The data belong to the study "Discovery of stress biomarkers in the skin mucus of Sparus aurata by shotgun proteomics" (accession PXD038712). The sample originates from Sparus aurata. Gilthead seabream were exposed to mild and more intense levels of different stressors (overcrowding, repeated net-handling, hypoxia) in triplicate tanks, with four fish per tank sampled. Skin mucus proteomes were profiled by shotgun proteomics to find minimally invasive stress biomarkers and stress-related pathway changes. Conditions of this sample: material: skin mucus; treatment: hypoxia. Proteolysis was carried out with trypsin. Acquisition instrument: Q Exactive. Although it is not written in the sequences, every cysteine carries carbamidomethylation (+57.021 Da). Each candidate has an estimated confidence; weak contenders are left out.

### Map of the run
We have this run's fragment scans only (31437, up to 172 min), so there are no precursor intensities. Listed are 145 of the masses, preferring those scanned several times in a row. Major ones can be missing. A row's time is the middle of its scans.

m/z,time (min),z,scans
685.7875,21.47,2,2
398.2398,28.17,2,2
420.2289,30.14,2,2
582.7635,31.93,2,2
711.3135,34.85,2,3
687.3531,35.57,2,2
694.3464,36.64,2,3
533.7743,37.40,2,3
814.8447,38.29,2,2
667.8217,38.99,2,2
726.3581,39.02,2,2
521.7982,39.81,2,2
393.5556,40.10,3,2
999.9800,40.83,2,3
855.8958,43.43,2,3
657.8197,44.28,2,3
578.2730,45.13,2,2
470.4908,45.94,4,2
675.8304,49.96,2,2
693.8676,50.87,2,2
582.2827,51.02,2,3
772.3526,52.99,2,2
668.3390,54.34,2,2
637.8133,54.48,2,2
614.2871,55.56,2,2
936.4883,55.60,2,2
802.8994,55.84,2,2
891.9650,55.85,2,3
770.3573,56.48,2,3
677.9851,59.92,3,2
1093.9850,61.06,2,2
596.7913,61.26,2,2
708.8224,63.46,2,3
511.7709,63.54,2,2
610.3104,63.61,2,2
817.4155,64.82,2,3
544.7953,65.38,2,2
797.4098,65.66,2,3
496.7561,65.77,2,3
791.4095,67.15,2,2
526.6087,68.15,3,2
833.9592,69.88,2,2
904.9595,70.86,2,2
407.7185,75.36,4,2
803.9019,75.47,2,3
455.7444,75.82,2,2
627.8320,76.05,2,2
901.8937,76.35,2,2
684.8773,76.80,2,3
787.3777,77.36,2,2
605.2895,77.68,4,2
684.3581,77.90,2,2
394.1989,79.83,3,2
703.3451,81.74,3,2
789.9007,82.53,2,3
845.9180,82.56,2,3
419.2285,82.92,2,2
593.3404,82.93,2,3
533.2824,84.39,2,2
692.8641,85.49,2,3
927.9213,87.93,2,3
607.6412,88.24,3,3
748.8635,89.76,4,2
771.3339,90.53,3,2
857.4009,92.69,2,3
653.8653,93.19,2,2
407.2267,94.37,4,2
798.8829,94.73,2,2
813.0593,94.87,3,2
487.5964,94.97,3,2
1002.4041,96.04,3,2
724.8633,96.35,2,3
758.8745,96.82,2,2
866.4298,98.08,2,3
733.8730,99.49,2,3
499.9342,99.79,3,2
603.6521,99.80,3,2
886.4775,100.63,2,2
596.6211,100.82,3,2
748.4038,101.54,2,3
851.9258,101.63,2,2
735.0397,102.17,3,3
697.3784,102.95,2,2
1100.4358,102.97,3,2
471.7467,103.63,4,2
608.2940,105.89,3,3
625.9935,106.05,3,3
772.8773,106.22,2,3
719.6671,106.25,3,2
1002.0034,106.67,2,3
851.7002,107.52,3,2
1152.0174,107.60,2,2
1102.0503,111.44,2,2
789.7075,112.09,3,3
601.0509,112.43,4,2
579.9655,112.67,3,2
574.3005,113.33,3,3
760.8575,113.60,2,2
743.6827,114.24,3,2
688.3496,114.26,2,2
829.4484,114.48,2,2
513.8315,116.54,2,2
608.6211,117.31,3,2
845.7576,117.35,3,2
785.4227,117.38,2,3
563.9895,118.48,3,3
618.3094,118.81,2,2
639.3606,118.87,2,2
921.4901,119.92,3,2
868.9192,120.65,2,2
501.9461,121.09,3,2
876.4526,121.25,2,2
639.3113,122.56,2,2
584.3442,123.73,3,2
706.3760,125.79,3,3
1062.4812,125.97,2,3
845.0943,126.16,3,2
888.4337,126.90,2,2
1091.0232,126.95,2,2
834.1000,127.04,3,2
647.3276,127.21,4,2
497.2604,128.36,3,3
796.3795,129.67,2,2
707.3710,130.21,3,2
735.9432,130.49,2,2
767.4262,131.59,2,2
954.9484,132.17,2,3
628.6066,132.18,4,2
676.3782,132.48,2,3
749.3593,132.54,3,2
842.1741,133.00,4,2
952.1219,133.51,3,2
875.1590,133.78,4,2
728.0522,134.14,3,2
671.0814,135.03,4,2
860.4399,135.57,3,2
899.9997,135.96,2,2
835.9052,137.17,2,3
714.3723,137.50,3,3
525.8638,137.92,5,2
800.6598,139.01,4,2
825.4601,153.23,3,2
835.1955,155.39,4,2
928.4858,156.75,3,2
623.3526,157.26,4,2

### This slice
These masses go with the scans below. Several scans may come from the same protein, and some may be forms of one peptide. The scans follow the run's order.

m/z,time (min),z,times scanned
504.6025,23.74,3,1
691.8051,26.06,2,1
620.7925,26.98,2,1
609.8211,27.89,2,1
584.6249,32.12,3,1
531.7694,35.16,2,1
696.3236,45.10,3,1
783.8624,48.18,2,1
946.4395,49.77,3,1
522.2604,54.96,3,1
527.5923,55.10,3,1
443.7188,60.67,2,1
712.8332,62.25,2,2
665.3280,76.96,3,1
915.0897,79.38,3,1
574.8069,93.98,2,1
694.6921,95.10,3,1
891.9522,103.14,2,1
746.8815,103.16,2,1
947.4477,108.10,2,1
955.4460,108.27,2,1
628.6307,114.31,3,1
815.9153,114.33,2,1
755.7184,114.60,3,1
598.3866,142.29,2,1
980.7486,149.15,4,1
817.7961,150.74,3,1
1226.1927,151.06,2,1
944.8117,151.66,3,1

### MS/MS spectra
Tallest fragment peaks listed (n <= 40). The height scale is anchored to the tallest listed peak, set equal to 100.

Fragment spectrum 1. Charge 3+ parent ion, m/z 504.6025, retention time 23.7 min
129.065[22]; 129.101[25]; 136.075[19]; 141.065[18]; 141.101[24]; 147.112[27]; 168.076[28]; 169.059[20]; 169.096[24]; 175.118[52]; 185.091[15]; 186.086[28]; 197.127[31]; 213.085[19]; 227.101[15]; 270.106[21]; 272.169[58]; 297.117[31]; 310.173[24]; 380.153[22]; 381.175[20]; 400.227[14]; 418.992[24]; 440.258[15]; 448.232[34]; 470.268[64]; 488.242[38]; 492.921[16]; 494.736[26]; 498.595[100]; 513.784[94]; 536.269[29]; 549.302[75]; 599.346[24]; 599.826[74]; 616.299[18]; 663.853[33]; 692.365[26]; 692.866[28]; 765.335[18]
Fragment matches: 175.118 (y1 +R), 599.346 (y5), 470.268 (y8++ +PSR), 513.784 (y9++ +S), 549.302 (y10++ +A), 599.826 (y11++ +T), 663.853 (y12++ +Q), 692.365 (y13++ +G), 186.086 (b2 +QG), 168.076 (b2-H2O), 169.059 (b2-NH3), 297.117 (b3-NH3), 498.595 (parent-H2O+++), 185.091 (int. SP), 227.101 (int. PE), 692.866 (y13++ M+1)
Proposed peptide: QGQTASPSRPEVVR (confidence 99%)

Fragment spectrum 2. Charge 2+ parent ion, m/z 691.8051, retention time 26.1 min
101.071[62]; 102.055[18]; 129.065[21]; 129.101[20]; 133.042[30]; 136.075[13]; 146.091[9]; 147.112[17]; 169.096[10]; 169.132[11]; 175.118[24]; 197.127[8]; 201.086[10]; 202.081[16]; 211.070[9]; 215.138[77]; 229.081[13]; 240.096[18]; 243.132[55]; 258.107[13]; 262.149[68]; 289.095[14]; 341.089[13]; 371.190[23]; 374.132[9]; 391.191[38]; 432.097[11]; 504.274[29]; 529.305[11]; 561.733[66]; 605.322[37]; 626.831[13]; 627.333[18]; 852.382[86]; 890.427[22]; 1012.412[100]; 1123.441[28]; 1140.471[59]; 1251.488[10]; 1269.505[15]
Fragment matches: 175.118 (y1 +R), 262.149 (y2 +S), 391.191 (y3 +E), 504.274 (y4 +L), 605.322 (y5 +T), 852.382 (y7 +CS), 1012.412 (y8 +C), 1140.471 (y9 +Q), 1269.505 (y10 +E), 243.132 (b2 +IE), 371.190 (b3 +Q), 1123.441 (y9-NH3), 561.733 (y9-H2O++), 215.138 (a2), 240.096 (int. EQ-H2O), 258.107 (int. EQ), 289.095 (int. QC), 101.071 (immonium Q), 102.055 (immonium E), 133.042 (immonium C(cam))
Proposed peptide: IEQCCSTLESR (confidence 99%)

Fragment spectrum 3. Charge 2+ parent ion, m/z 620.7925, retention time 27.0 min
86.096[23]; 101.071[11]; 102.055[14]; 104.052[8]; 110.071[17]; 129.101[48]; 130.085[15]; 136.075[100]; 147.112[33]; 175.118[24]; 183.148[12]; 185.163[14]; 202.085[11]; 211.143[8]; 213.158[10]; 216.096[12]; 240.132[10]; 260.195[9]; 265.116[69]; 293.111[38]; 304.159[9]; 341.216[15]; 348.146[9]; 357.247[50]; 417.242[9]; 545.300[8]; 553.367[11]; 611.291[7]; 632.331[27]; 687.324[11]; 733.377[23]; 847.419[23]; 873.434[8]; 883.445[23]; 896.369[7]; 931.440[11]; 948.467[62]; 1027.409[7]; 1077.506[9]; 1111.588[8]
Fragment matches: 175.118 (y1 +R), 304.159 (y2 +E), 417.242 (y3 +L), 545.300 (y4 +Q), 632.331 (y5 +S), 733.377 (y6 +T), 847.419 (y7 +N), 948.467 (y8 +T), 1077.506 (y9 +E), 293.111 (b2 +YE), 931.440 (y8-NH3), 265.116 (a2), 216.096 (int. TN), 86.096 (immonium L/I), 101.071 (immonium Q), 102.055 (immonium E), 136.075 (immonium Y)
Proposed peptide: YETNTSQLER (confidence 99%)
Likely co-fragmented peptide: KEETQAPVPLK, 2+, precursor 620.35. Ions: 147.112 (y1), 260.195 (y2), 357.247 (y3), 553.367 (y5), 687.324 (b6), 883.445 (b8), 1111.588 (y10)

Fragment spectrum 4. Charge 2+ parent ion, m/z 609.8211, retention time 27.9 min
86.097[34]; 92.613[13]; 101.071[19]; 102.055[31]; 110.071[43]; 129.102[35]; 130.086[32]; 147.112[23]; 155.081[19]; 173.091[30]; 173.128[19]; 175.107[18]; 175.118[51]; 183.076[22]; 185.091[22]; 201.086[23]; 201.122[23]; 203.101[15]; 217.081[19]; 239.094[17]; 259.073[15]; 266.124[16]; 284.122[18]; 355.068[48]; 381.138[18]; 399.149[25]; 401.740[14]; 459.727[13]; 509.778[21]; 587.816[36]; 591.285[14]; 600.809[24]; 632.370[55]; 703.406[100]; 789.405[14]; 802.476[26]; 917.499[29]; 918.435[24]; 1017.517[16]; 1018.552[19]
Fragment matches: 175.118 (y1 +R), 632.370 (y5), 703.406 (y6 +A), 802.476 (y7 +V), 401.740 (y7++), 917.499 (y8 +D), 1018.552 (y9 +T), 509.778 (y9++), 201.086 (b2 +EA), 183.076 (b2-H2O), 284.122 (b3-H2O), 399.149 (b4-H2O), 102.055 (a1), 173.091 (a2), 600.809 (parent-H2O++), 217.081 (int. TD), 86.097 (immonium L/I)
Proposed peptide: EATDVASEIKR (confidence 99%)

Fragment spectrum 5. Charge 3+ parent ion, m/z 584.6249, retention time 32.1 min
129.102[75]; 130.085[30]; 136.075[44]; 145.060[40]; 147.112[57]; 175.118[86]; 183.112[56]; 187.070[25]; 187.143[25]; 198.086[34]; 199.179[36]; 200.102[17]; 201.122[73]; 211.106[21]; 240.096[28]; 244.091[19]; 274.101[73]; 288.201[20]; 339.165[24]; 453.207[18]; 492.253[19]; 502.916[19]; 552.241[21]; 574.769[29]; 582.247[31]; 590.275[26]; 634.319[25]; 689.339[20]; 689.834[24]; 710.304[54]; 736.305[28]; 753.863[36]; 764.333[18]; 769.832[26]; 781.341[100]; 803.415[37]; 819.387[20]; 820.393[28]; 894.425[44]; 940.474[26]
Fragment matches: 175.118 (y1 +R), 288.201 (y2 +L), 803.415 (y6), 940.474 (y7 +H), 634.319 (y10++ +AQQ), 689.834 (y11-NH3++), 753.863 (y12-NH3++), 211.106 (b2-H2O), 339.165 (b3-H2O), 201.122 (a2)
Proposed peptide: EVQQAQQHCQNLLR (confidence 90%)

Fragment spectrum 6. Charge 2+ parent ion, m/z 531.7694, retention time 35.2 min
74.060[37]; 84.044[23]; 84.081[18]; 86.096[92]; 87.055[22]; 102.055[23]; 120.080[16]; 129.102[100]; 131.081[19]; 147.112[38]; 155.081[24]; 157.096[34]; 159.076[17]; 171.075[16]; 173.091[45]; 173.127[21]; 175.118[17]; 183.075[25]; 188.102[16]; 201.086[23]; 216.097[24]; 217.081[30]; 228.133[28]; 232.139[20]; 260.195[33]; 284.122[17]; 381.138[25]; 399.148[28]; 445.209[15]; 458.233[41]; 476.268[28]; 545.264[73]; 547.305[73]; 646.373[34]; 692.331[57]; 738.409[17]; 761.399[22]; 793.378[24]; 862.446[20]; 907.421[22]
Compared with scan 4, the neutral mass is about 156.10 Da lighter. Recurring here: scan 4's b2. Moved by the same mass: scan 4's y5 to 476.268 (y4 here), y6 to 547.305 (y5 here), y7 to 646.373 (y6 here), y8 to 761.399 (y7 here), y9 to 862.446 (y8 here).
Fragment matches: 147.112 (y1 +K), 260.195 (y2 +I), 476.268 (y4 +SE), 547.305 (y5 +A), 646.373 (y6 +V), 761.399 (y7 +D), 862.446 (y8 +T), 201.086 (b2 +EA), 129.102 (y1-H2O), 183.075 (b2-H2O), 284.122 (b3-H2O), 399.148 (b4-H2O), 102.055 (a1), 173.091 (a2), 74.060 (immonium T), 84.044 (immonium E-H2O), 84.081 (immonium K-NH3), 86.096 (immonium L/I)
Proposed peptide: EATDVASEIK (confidence 99%)
Likely co-fragmented peptide: GVNTFSPEGR, 2+, precursor 532.26. Ions: 157.096 (b2), 175.118 (y1), 232.139 (y2), 458.233 (y4), 545.264 (y5), 692.331 (y6), 793.378 (y7), 907.421 (y8)

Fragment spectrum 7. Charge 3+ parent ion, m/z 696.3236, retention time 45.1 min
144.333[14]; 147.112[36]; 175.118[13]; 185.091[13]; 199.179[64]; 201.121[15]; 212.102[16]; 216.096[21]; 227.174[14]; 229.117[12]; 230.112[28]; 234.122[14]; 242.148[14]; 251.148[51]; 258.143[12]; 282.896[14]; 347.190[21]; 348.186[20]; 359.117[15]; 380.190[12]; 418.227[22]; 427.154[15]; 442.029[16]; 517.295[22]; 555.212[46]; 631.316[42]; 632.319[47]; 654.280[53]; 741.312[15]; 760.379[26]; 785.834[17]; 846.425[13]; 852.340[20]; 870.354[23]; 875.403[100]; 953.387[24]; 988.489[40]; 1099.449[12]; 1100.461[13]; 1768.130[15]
Fragment matches: 147.112 (y1 +K), 347.190 (y3 +AE), 418.227 (y4 +A), 517.295 (y5 +V), 632.319 (y6 +D), 760.379 (y7 +Q), 875.403 (y8 +D), 988.489 (y9 +I), 427.154 (b4), 555.212 (b5 +Q), 654.280 (b6 +V), 741.312 (b7 +S), 870.354 (b8 +E), 1099.449 (b10 +TQ), 785.834 (b14++), 258.143 (y2-H2O), 852.340 (b8-H2O), 953.387 (b9-H2O), 201.121 (int. ID-CO), 212.102 (int. TQ-H2O), 229.117 (int. ID), 230.112 (int. TQ), 242.148 (int. QI), 359.117 (int. DQD), 1100.461 (b10 M+1)
Proposed peptide: SDSHQVSETQIDQDVAAEK (confidence 99%)

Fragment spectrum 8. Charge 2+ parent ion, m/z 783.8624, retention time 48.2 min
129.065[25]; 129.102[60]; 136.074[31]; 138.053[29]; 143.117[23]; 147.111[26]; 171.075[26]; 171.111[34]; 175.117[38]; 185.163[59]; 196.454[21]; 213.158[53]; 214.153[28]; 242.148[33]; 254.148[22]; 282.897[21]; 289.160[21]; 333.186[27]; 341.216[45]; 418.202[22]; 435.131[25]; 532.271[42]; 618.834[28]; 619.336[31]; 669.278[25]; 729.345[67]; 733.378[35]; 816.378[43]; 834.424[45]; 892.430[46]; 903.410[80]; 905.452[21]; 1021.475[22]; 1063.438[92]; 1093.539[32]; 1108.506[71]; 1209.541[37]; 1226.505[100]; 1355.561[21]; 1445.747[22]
Fragment matches: 175.117 (y1 +R), 289.160 (y2 +N), 418.202 (y3 +E), 729.345 (y6 +PVD), 816.378 (y7 +S), 903.410 (y8 +S), 1063.438 (y9 +C), 1226.505 (y10 +Y), 213.158 (b2 +VL), 341.216 (b3 +Q), 185.163 (a2), 214.153 (int. LQ-CO), 242.148 (int. LQ), 136.074 (immonium Y)
Proposed peptide: VLQYCSSPVDENR (confidence 99%)

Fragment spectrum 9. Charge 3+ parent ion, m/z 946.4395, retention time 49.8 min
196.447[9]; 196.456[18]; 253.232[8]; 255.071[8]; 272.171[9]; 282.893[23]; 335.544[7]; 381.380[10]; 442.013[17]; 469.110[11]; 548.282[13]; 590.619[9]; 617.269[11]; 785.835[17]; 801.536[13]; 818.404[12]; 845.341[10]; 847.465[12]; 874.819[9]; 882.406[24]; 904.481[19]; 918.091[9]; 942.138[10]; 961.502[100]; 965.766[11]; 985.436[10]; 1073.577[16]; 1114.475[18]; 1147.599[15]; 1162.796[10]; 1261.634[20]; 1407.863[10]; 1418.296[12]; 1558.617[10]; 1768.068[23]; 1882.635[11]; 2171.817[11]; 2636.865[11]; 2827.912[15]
Fragment matches: 847.465 (y8), 904.481 (y9 +G), 961.502 (y10 +G), 1147.599 (y12 +SV), 1261.634 (y13 +N), 617.269 (b5), 985.436 (b9), 1114.475 (b10 +E)
Proposed peptide: EAEMRPAAEESSNSSNSVGGGSSTVLQR (confidence 90%)

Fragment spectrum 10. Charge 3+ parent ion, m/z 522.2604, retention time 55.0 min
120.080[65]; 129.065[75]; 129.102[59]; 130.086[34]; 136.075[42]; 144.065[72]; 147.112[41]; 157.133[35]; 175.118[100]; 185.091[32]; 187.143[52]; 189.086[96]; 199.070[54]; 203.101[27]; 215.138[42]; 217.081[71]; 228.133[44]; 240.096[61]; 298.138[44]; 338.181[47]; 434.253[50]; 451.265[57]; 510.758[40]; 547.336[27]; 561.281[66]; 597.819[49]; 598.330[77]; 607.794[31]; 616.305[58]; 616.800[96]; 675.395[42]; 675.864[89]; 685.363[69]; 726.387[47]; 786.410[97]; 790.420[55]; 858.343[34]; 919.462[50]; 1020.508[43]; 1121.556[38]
Fragment matches: 175.118 (y1 +R), 434.253 (y3 +MK), 547.336 (y4 +I), 675.395 (y5 +Q), 790.420 (y6 +D), 919.462 (y7 +E), 1020.508 (y8 +T), 510.758 (y8++), 1121.556 (y9 +T), 561.281 (y9++), 217.081 (b2 +DT), 616.305 (y10-H2O++), 616.800 (y10-NH3++), 199.070 (b2-H2O), 298.138 (b3-H2O), 189.086 (a2), 185.091 (int. TT-H2O), 203.101 (int. TT), 228.133 (int. VQ)
Proposed peptide: DTVQTTEDQIMKR (confidence 99%)

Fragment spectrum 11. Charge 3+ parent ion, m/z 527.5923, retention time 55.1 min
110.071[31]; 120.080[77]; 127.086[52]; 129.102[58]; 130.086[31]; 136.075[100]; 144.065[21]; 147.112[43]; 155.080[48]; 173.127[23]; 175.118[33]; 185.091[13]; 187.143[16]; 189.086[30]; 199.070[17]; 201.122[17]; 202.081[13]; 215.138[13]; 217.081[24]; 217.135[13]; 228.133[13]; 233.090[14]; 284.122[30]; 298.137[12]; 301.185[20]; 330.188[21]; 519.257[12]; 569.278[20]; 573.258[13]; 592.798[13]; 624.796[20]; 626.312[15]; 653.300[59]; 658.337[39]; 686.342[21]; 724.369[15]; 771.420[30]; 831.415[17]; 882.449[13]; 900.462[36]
Against scan 10, the neutral mass is about 16.00 Da heavier. The peaks in common include scan 10's b2 and y1. Moved by the same mass, divided by the ion's charge: scan 10's y9++ to 569.278.
Fragment matches: 175.118 (y1 +R), 569.278 (y9++), 217.081 (b2 +DT), 624.796 (y10-NH3++), 724.369 (y12-H2O++), 199.070 (b2-H2O), 298.137 (b3-H2O), 189.086 (a2)
Proposed peptide: DTVQTTEDQIM[Oxidation]KR (confidence 90%)

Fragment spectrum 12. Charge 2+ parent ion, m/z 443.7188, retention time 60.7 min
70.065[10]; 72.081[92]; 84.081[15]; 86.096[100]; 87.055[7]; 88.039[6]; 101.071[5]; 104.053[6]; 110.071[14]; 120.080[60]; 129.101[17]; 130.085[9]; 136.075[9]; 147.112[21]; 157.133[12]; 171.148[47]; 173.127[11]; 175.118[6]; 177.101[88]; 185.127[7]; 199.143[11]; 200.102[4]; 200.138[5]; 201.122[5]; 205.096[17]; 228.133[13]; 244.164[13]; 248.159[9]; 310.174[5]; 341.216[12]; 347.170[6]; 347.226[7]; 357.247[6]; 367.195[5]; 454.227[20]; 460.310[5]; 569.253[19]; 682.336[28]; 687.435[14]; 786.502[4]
Fragment matches: 147.112 (y1 +K), 310.174 (y2 +Y), 367.195 (y3 +G), 454.227 (y4 +S), 569.253 (y5 +D), 682.336 (y6 +L), 205.096 (b2 +GF), 129.101 (y1-H2O), 130.085 (y1-NH3), 177.101 (a2), 84.081 (immonium K-NH3), 86.096 (immonium L/I), 88.039 (immonium D), 120.080 (immonium F), 136.075 (immonium Y)
Proposed peptide: GFLDSGYK (confidence 99%)
Likely co-fragmented peptide: VVNLLVTK, 2+, precursor 443.29. Ions: 199.143 (b2), 248.159 (y2), 347.226 (y3), 460.310 (y4), 687.435 (y6), 786.502 (y7)

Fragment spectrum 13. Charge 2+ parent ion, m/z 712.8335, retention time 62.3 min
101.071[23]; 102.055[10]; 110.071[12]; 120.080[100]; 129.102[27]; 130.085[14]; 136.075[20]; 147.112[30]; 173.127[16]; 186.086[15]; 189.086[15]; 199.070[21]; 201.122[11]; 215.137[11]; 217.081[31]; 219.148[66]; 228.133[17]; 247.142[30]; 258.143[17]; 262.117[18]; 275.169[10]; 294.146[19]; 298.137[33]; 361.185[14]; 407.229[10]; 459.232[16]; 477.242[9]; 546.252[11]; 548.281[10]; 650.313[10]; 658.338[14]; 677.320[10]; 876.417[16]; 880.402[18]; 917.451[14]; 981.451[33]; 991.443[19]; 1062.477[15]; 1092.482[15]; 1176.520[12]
Relative to scan 10, this peptide measures about 140.11 Da lighter. The peaks in common include scan 10's b2. Shifted by that mass: scan 10's y3 to 294.146 (y2 here), y4 to 407.229 (y3 here), y6 to 650.313 (y5 here), y8 to 880.402 (y7 here), y9 to 981.451 (y8 here).
Fragment matches: 147.112 (y1 +K), 294.146 (y2 +M[Oxidation]), 407.229 (y3 +I), 650.313 (y5 +DQ), 880.402 (y7 +TE), 981.451 (y8 +T), 217.081 (b2 +DT), 129.102 (y1-H2O), 130.085 (y1-NH3), 917.451 (y8-CH4SO), 1092.482 (y9-NH3), 546.252 (y9-H2O++), 199.070 (b2-H2O), 298.137 (b3-H2O), 189.086 (a2), 101.071 (immonium Q), 102.055 (immonium E)
Proposed peptide: DTVQTTEDQIM[Oxidation]K (confidence 99%)

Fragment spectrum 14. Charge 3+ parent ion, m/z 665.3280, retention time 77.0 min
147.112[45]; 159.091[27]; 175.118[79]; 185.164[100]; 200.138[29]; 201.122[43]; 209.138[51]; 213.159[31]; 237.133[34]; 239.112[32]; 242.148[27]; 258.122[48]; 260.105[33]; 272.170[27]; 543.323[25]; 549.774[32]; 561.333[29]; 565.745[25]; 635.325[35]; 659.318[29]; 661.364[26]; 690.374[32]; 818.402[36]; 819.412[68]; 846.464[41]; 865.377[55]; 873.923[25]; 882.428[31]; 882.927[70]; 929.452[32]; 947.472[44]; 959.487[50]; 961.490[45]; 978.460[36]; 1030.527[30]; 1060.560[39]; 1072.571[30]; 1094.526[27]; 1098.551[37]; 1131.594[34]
Fragment matches: 175.118 (y1 +R), 635.325 (y6), 865.377 (y8 +DD), 978.460 (y9 +I), 260.105 (b2 +MQ), 659.318 (parent-H2O+++)
Proposed peptide: MQEVVSTLQIDDGSGMKR (confidence 85%)

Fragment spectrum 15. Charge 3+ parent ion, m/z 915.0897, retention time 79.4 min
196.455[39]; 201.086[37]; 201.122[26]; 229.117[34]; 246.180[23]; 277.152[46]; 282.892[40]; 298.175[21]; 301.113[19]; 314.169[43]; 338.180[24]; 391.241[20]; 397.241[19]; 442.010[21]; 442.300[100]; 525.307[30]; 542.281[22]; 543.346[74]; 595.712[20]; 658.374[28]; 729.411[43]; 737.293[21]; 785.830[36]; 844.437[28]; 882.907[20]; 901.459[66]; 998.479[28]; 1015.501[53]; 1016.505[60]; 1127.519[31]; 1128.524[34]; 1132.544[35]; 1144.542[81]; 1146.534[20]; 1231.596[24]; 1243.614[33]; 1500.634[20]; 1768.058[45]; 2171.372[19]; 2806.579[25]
Fragment matches: 246.180 (y2 +VK), 442.300 (y4 +PV), 543.346 (y5 +T), 658.374 (y6 +D), 729.411 (y7 +A), 844.437 (y8 +D), 901.459 (y9 +G), 1015.501 (y10 +N), 1144.542 (y11 +E), 1243.614 (y12 +V), 314.169 (b3 +LAE), 542.281 (b5 +LD), 1500.634 (b15), 998.479 (y10-NH3), 1127.519 (y11-NH3), 201.086 (int. AE), 201.122 (int. LD-CO), 229.117 (int. LD), 298.175 (int. TPV), 301.113 (int. DAN), 397.241 (int. TPVV), 1016.505 (y10 M+1), 1128.524 (y11-NH3 M+1)
Proposed peptide: LAELDANGETNGDAEVENGDADTPVVK (confidence 99%)

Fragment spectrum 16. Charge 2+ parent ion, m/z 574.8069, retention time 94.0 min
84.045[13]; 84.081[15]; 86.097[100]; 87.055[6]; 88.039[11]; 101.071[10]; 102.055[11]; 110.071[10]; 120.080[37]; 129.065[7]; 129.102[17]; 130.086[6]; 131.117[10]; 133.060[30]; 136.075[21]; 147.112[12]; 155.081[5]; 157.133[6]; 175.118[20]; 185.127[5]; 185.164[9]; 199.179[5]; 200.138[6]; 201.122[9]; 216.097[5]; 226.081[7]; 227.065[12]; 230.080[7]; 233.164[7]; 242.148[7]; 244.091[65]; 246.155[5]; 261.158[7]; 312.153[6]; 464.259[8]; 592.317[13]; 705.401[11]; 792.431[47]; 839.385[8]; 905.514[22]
Fragment matches: 175.118 (y1 +R), 246.155 (y2 +A), 464.259 (y4 +AF), 592.317 (y5 +Q), 705.401 (y6 +L), 792.431 (y7 +S), 905.514 (y8 +I), 244.091 (b2 +DQ), 226.081 (b2-H2O), 227.065 (b2-NH3), 88.039 (a1), 216.097 (a2), 201.122 (int. IS), 242.148 (int. QI), 84.045 (immonium Q-NH3), 86.097 (immonium L/I), 101.071 (immonium Q), 120.080 (immonium F)
Proposed peptide: DQISLQAFAR (confidence 99%)

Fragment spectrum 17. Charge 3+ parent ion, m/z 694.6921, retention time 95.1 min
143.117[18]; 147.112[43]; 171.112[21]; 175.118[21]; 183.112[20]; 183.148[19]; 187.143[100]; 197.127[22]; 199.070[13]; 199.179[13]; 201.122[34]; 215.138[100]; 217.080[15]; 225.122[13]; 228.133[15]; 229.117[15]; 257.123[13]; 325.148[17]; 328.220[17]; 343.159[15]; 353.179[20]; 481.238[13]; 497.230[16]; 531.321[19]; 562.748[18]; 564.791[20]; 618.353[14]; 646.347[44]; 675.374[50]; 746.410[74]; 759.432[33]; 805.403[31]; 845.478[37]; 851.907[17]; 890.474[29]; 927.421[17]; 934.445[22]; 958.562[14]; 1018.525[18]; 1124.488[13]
Fragment matches: 175.118 (y1 +R), 618.353 (y6), 675.374 (y7 +G), 746.410 (y8 +A), 845.478 (y9 +V), 958.562 (y10 +L), 171.112 (b2 +VA), 497.230 (b9++), 1124.488 (b10 +M), 562.748 (b10++), 143.117 (a2), 228.133 (int. VAG)
Proposed peptide: VAM[Oxidation]ANHQPQMLVAGATSIAR (confidence 75%); else VAMANHQPQM[Oxidation]LVAGATSIAR (confidence 15%)
Localization is not certain.

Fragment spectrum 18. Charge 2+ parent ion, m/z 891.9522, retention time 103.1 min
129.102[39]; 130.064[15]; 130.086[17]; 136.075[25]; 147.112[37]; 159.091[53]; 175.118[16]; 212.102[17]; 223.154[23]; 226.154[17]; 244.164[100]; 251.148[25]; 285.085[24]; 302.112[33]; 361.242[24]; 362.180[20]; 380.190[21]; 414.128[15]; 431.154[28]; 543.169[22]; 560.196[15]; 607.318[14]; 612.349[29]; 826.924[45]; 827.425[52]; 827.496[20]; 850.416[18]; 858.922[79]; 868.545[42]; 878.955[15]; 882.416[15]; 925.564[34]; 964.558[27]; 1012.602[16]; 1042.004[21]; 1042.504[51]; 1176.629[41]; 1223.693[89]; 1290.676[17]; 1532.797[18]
Fragment matches: 147.112 (y1 +K), 361.242 (y3 +TL), 868.545 (y8), 925.564 (y9 +G), 1012.602 (y10 +S), 1223.693 (y12 +PN), 612.349 (y12++), 302.112 (b2 +WD), 431.154 (b3 +E), 560.196 (b4 +E), 129.102 (y1-H2O), 130.086 (y1-NH3), 159.091 (immonium W)
Proposed peptide: WDEEPNSGPPTLVTLK (confidence 99%)
Likely co-fragmented peptide: HLEINPDHPIVETLR, 2+, precursor 891.98. Ions: 175.118 (y1), 251.148 (b2), 380.190 (b3), 607.318 (b5), 827.496 (y7), 964.558 (y8), 1176.629 (y10), 1290.676 (y11), 1532.797 (y13)

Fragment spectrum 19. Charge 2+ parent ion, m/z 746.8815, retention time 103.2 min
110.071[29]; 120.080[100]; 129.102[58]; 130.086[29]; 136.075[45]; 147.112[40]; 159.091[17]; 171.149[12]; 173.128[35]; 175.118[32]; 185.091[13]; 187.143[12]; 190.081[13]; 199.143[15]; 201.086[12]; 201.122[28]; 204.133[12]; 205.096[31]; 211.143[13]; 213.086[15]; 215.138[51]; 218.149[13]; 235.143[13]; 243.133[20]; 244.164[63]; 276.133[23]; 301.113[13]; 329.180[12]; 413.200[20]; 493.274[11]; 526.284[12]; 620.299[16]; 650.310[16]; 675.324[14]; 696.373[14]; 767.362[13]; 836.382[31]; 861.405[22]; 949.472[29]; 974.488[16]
Fragment matches: 147.112 (y1 +K), 650.310 (y6), 836.382 (y7 +W), 949.472 (y8 +I), 201.122 (b2 +SL), 129.102 (y1-H2O), 130.086 (y1-NH3), 413.200 (b4-H2O), 526.284 (b5-H2O), 173.128 (a2), 159.091 (immonium W)
Proposed peptide: SLETIIWSSQNSK (confidence 90%)

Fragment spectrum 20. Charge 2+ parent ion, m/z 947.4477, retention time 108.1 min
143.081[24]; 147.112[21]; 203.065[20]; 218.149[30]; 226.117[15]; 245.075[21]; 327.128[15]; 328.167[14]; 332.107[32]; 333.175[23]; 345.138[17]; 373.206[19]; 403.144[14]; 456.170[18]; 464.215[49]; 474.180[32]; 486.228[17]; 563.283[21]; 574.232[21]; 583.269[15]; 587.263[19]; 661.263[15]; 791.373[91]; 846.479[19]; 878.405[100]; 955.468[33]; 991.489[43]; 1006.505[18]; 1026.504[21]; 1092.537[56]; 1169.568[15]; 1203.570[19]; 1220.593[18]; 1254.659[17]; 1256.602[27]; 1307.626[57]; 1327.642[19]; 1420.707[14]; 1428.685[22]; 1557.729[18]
Fragment matches: 147.112 (y1 +K), 218.149 (y2 +A), 333.175 (y3 +D), 464.215 (y4 +M), 563.283 (y5 +V), 791.373 (y7 +PM), 878.405 (y8 +S), 991.489 (y9 +I), 1092.537 (y10 +T), 1220.593 (y11 +Q), 1307.626 (y12 +S), 1420.707 (y13 +L), 143.081 (b2 +AA), 345.138 (b4 +SD), 474.180 (b5 +E), 587.263 (b6 +L), 1203.570 (y11-NH3), 327.128 (b4-H2O), 456.170 (b5-H2O), 203.065 (int. SD), 245.075 (int. DE), 328.167 (int. PMV), 332.107 (int. SDE), 403.144 (int. ASDE), 574.232 (int. PMVMD)
Proposed peptide: AASDELSQTISPMVMDAK (confidence 99%)

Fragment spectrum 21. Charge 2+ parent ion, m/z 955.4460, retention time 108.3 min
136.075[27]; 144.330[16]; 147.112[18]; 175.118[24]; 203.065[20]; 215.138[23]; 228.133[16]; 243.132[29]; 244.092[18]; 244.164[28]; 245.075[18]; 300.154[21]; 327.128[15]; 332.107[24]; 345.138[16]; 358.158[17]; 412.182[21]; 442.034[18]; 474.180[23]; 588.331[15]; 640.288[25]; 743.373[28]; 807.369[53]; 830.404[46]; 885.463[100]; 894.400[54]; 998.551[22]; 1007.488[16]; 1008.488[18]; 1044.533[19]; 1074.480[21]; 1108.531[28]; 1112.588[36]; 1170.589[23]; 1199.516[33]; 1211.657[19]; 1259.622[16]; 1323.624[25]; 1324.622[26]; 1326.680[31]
Compared with scan 20, the neutral mass is about 16.00 Da heavier. The peaks in common include scan 20's b4, b5 and y1. Shifted by that mass: scan 20's y7 to 807.369, y8 to 894.400, y9 to 1007.488, y10 to 1108.531, y12 to 1323.624.
Fragment matches: 147.112 (y1 +K), 807.369 (y7), 894.400 (y8 +S), 1007.488 (y9 +I), 1108.531 (y10 +T), 1323.624 (y12 +SQ), 345.138 (b4), 474.180 (b5 +E), 743.373 (y7-CH4SO), 830.404 (y8-CH4SO), 1044.533 (y10-CH4SO), 1259.622 (y12-CH4SO), 327.128 (b4-H2O), 332.107 (int. SDE), 358.158 (int. DEL), 1008.488 (y9 M+1), 1324.622 (y12 M+1)
Proposed peptide: AASDELSQTISPMVM[Oxidation]DAK (confidence 60%); else AASDELSQTISPM[Oxidation]VMDAK (confidence 30%)
Localization is not certain.
Likely co-fragmented peptide: LEGADVDVNLPEANIDVK, 2+, precursor 955.99. Ions: 243.132 (b2), 300.154 (b3), 588.331 (y5), 885.463 (y8), 998.551 (y9), 1112.588 (y10), 1211.657 (y11), 1326.680 (y12)

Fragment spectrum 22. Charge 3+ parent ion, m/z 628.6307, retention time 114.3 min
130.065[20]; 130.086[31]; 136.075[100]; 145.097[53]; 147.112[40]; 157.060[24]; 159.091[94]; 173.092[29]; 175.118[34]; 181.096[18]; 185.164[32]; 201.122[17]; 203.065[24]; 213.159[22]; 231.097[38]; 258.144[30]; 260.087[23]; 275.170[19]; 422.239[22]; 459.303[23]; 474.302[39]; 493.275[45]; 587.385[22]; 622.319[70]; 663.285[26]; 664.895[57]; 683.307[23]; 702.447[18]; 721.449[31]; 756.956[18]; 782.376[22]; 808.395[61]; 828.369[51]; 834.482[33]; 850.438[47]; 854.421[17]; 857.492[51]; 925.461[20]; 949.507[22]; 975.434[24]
Fragment matches: 147.112 (y1 +K), 275.170 (y2 +Q), 422.239 (y3 +F), 493.275 (y4 +A), 622.319 (y5 +E), 808.395 (y6 +W), 203.065 (b2 +SD), 260.087 (b3 +G), 828.369 (b8), 975.434 (b9 +F), 130.086 (y1-NH3), 258.144 (y2-NH3), 683.307 (y11-H2O++), 159.091 (immonium W)
Proposed peptide: SDGIKPDDFTWEAFQK (confidence 99%)

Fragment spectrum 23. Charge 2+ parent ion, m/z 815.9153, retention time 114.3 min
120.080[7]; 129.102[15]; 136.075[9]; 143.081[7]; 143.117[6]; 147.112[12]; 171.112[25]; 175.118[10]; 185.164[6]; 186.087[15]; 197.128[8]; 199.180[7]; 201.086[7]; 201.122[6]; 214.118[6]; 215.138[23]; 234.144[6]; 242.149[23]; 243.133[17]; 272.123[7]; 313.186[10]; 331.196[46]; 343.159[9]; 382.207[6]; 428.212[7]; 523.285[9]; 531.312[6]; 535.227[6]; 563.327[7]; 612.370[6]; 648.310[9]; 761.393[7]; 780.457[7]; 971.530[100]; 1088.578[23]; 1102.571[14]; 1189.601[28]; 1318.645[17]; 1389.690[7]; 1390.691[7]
Fragment matches: nothing assigned
Proposed peptide: unidentified

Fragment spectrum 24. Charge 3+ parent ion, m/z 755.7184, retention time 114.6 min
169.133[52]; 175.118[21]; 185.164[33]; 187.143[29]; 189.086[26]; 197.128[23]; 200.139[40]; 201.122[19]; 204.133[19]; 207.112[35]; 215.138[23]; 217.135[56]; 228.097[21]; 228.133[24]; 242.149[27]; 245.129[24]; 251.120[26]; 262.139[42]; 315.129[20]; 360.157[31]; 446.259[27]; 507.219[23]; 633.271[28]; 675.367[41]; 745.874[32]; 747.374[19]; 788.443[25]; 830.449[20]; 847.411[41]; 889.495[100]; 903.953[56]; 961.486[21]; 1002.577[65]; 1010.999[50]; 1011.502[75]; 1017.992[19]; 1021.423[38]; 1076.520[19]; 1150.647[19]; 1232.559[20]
Fragment matches: 847.411 (y16++), 903.953 (y17++ +I), 1010.999 (y19++ +DV), 1076.520 (y20++ +M), 245.129 (b2 +IM), 360.157 (b3 +D), 1232.559 (y11-H2O), 217.135 (a2), 1011.502 (y19++ M+1)
Proposed peptide: IMDVISTAAIDRDVTDSDSLK (confidence 90%)
Likely co-fragmented peptide: STGNFLTLTQAIDK, 2+, precursor 754.90. Ions: 189.086 (b2), 262.139 (y2), 446.259 (y4), 507.219 (b5), 675.367 (y6), 788.443 (y7), 889.495 (y8), 1002.577 (y9)

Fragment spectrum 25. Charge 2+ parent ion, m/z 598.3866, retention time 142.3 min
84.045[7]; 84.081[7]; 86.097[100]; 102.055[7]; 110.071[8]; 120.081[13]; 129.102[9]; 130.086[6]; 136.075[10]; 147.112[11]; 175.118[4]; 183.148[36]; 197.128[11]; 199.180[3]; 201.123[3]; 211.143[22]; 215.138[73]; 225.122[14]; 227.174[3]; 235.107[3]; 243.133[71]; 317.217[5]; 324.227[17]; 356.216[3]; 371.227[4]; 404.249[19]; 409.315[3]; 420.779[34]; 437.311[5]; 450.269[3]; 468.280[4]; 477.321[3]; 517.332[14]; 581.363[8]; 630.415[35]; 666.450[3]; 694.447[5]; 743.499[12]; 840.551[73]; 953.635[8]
Fragment matches: 147.112 (y1 +K), 317.217 (y3 +GI), 404.249 (y4 +S), 517.332 (y5 +I), 630.415 (y6 +L), 743.499 (y7 +I), 840.551 (y8 +P), 420.779 (y8++), 953.635 (y9 +L), 477.321 (y9++), 243.133 (b2 +EL), 356.216 (b3 +L), 129.102 (y1-H2O), 130.086 (y1-NH3), 225.122 (b2-H2O), 102.055 (a1), 215.138 (a2), 183.148 (int. LP-CO), 199.180 (int. LL-CO), 201.123 (int. IS), 211.143 (int. LP), 227.174 (int. LL), 324.227 (int. LLP), 371.227 (int. LISG), 437.311 (int. LLPI), 581.363 (int. PILISG), 84.045 (immonium E-H2O), 84.081 (immonium K-NH3), 86.097 (immonium L/I)
Proposed peptide: ELLPILISGIK (confidence 99%)

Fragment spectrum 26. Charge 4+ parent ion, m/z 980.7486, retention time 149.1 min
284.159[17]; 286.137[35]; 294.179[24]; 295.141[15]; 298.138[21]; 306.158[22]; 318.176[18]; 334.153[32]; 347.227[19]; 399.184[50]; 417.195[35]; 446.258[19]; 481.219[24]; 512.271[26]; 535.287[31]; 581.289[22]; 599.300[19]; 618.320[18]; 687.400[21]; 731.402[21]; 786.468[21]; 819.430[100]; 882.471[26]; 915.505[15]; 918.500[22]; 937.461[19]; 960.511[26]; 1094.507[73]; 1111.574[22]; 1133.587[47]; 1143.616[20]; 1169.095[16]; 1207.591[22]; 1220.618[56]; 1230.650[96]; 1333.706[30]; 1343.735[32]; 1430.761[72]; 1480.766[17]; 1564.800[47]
Fragment matches: 347.227 (y3 +ISK), 535.287 (y5 +GM), 882.471 (y8 +SFI), 1111.574 (y10 +TQ), 618.320 (b6), 731.402 (b7 +I), 960.511 (b10 +TGA)
Proposed peptide: FIQTGAITGAPITILGQEQDSYGGGFDATQSFIGMISK (confidence 60%)

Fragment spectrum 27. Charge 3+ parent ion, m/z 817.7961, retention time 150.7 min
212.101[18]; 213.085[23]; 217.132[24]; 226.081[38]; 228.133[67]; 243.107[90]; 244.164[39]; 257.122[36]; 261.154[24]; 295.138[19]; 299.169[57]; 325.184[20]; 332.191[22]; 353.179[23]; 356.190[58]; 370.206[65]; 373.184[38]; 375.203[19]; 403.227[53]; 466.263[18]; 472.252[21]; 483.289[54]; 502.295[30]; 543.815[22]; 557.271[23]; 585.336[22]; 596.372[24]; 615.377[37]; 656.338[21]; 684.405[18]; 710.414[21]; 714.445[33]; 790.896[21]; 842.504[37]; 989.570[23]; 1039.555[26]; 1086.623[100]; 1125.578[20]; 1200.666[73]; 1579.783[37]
Fragment matches: 261.154 (y2 +NK), 332.191 (y3 +A), 403.227 (y4 +A), 502.295 (y5 +V), 615.377 (y6 +L), 714.445 (y7 +V), 842.504 (y8 +Q), 989.570 (y9 +F), 1086.623 (y10 +P), 543.815 (y10++), 1200.666 (y11 +N), 228.133 (b2 +IN), 299.169 (b3 +A), 370.206 (b4 +A), 483.289 (b5 +L), 596.372 (b6 +I), 710.414 (b7 +N), 1039.555 (b10 +PTM), 353.179 (b4-NH3), 466.263 (b5-NH3), 212.101 (int. NP), 257.122 (int. NAA), 325.184 (int. INP), 373.184 (int. PFQ), 472.252 (int. PFQV), 585.336 (int. PFQVL), 656.338 (int. PTMLVN), 684.405 (int. PFQVLV)
Proposed peptide: INAALINPTMLVNPFQVLVAANK (confidence 99%)
Likely co-fragmented peptide: NQLLEQFPDIESWLNHIMPK, 3+, precursor 818.09. Ions: 243.107 (b2), 244.164 (y2), 356.190 (b3), 375.203 (y3), 1125.578 (y9), 1579.783 (y13)

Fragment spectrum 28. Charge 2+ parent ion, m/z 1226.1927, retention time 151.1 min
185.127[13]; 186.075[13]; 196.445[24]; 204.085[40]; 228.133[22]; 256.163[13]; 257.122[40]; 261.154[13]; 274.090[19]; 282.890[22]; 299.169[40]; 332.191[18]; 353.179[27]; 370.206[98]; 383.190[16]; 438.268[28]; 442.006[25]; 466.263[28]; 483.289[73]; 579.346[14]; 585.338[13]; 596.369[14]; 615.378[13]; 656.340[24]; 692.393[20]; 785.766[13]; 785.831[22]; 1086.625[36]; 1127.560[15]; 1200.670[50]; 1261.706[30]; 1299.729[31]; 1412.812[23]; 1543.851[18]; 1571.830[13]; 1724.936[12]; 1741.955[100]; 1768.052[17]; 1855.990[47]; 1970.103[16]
The same neutral mass as scan 27, in a different charge state and at about the same time. The peaks in common include scan 27's b4, b5, b6, y2, y3, y6, y10 and y11.
Fragment matches: 261.154 (y2 +NK), 332.191 (y3 +A), 615.378 (y6 +LVA), 1086.625 (y10), 1200.670 (y11 +N), 1299.729 (y12 +V), 1412.812 (y13 +L), 1543.851 (y14 +M), 1741.955 (y16 +PT), 1855.990 (y17 +N), 228.133 (b2 +IN), 299.169 (b3 +A), 370.206 (b4 +A), 483.289 (b5 +L), 596.369 (b6 +I), 1724.936 (y16-NH3), 353.179 (b4-NH3), 466.263 (b5-NH3), 579.346 (b6-NH3), 185.127 (int. AL), 256.163 (int. AAL), 257.122 (int. NAA), 438.268 (int. LINP), 585.338 (int. PFQVL), 656.340 (int. PTMLVN)
Proposed peptide: INAALINPTMLVNPFQVLVAANK (confidence 98%)

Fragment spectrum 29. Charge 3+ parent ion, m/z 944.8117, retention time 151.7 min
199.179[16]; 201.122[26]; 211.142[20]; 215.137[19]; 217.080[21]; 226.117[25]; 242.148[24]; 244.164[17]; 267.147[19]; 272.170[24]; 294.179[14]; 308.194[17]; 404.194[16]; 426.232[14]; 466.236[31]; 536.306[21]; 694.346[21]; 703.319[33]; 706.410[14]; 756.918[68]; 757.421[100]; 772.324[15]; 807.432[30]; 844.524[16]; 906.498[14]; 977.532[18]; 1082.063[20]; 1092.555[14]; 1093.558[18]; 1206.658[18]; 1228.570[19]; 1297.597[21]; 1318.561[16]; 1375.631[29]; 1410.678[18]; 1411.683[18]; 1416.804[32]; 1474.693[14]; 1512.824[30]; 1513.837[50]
Fragment matches: nothing assigned
Proposed peptide: no confident match

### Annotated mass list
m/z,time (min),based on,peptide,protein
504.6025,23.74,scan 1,QGQTASPSRPEVVR,MACF1
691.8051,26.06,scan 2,IEQCCSTLESR,MACF1
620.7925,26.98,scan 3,YETNTSQLER,PLCB3
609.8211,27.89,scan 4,EATDVASEIKR,NOP56
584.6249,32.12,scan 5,EVQQAQQHCQNLLR,MACF1
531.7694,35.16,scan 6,EATDVASEIK,NOP56
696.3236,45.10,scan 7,SDSHQVSETQIDQDVAAEK,FKBP15
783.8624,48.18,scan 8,VLQYCSSPVDENR,DOCK8
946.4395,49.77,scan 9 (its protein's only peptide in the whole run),EAEMRPAAEESSNSSNSVGGGSSTVLQR,AMOT (rests on one peptide)
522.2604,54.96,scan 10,DTVQTTEDQIMKR,VCL
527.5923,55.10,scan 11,DTVQTTEDQIM[Oxidation]KR,VCL
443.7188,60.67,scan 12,GFLDSGYK,VCL
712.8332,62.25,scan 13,DTVQTTEDQIM[Oxidation]K,VCL
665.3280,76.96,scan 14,MQEVVSTLQIDDGSGMKR,DDB1
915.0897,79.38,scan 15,LAELDANGETNGDAEVENGDADTPVVK,NOP56
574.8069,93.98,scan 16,DQISLQAFAR,PLCB3
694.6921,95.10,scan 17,VAM[Oxidation]ANHQPQMLVAGATSIAR (site uncertain),VCL
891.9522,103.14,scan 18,WDEEPNSGPPTLVTLK,PLCB3
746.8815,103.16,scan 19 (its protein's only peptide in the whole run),SLETIIWSSQNSK,EFNB1 (rests on one peptide)
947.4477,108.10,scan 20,AASDELSQTISPMVMDAK,VCL
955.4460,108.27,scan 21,AASDELSQTISPMVM[Oxidation]DAK (site uncertain),VCL
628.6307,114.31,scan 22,SDGIKPDDFTWEAFQK,PLCB3
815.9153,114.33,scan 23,unlabelled,-
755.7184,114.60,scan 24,IMDVISTAAIDRDVTDSDSLK,DOCK8
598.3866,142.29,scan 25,ELLPILISGIK,VCL
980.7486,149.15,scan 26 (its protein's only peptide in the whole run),FIQTGAITGAPITILGQEQDSYGGGFDATQSFIGMISK (uncertain),"Pentraxin family member (A0A671WZA6), if the peptide is right (rests on one peptide)"
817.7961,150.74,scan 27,INAALINPTMLVNPFQVLVAANK,tprkb
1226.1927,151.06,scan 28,INAALINPTMLVNPFQVLVAANK,tprkb
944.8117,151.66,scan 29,unlabelled,-

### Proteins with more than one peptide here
- Scans 1, 2 and 5: 3 peptides of Microtubule actin crosslinking factor 1 (MACF1, A0A671XCI9). These scans cover residues 1031-1044, 2700-2713 and 3331-3341 of its 5711 residues.
- Scans 3, 16, 18 and 22: 4 peptides of 1-phosphatidylinositol 4,5-bisphosphate phosphodiesterase (PLCB3, A0A671Z142). These scans cover residues 31-46, 202-217 and 281-300 of its 1262 residues.
- Scans 4, 6 and 15: 3 peptides of Nucleolar protein 56 (NOP56, A0A671U1L6). These scans cover residues 428-438 and 454-480 of its 548 residues.
- Scans 8 and 24: 2 peptides of Dedicator of cytokinesis 8 (DOCK8, A0A671TUV6). These scans cover residues 372-392 and 1471-1483 of its 2040 residues.
- Scans 10, 11, 12, 13, 17, 20, 21 and 25: 6 peptides of Vinculin (VCL, A0A671YIS2). These scans cover residues 60-72, 200-210, 739-758, 785-802 and 816-823 of its 1066 residues.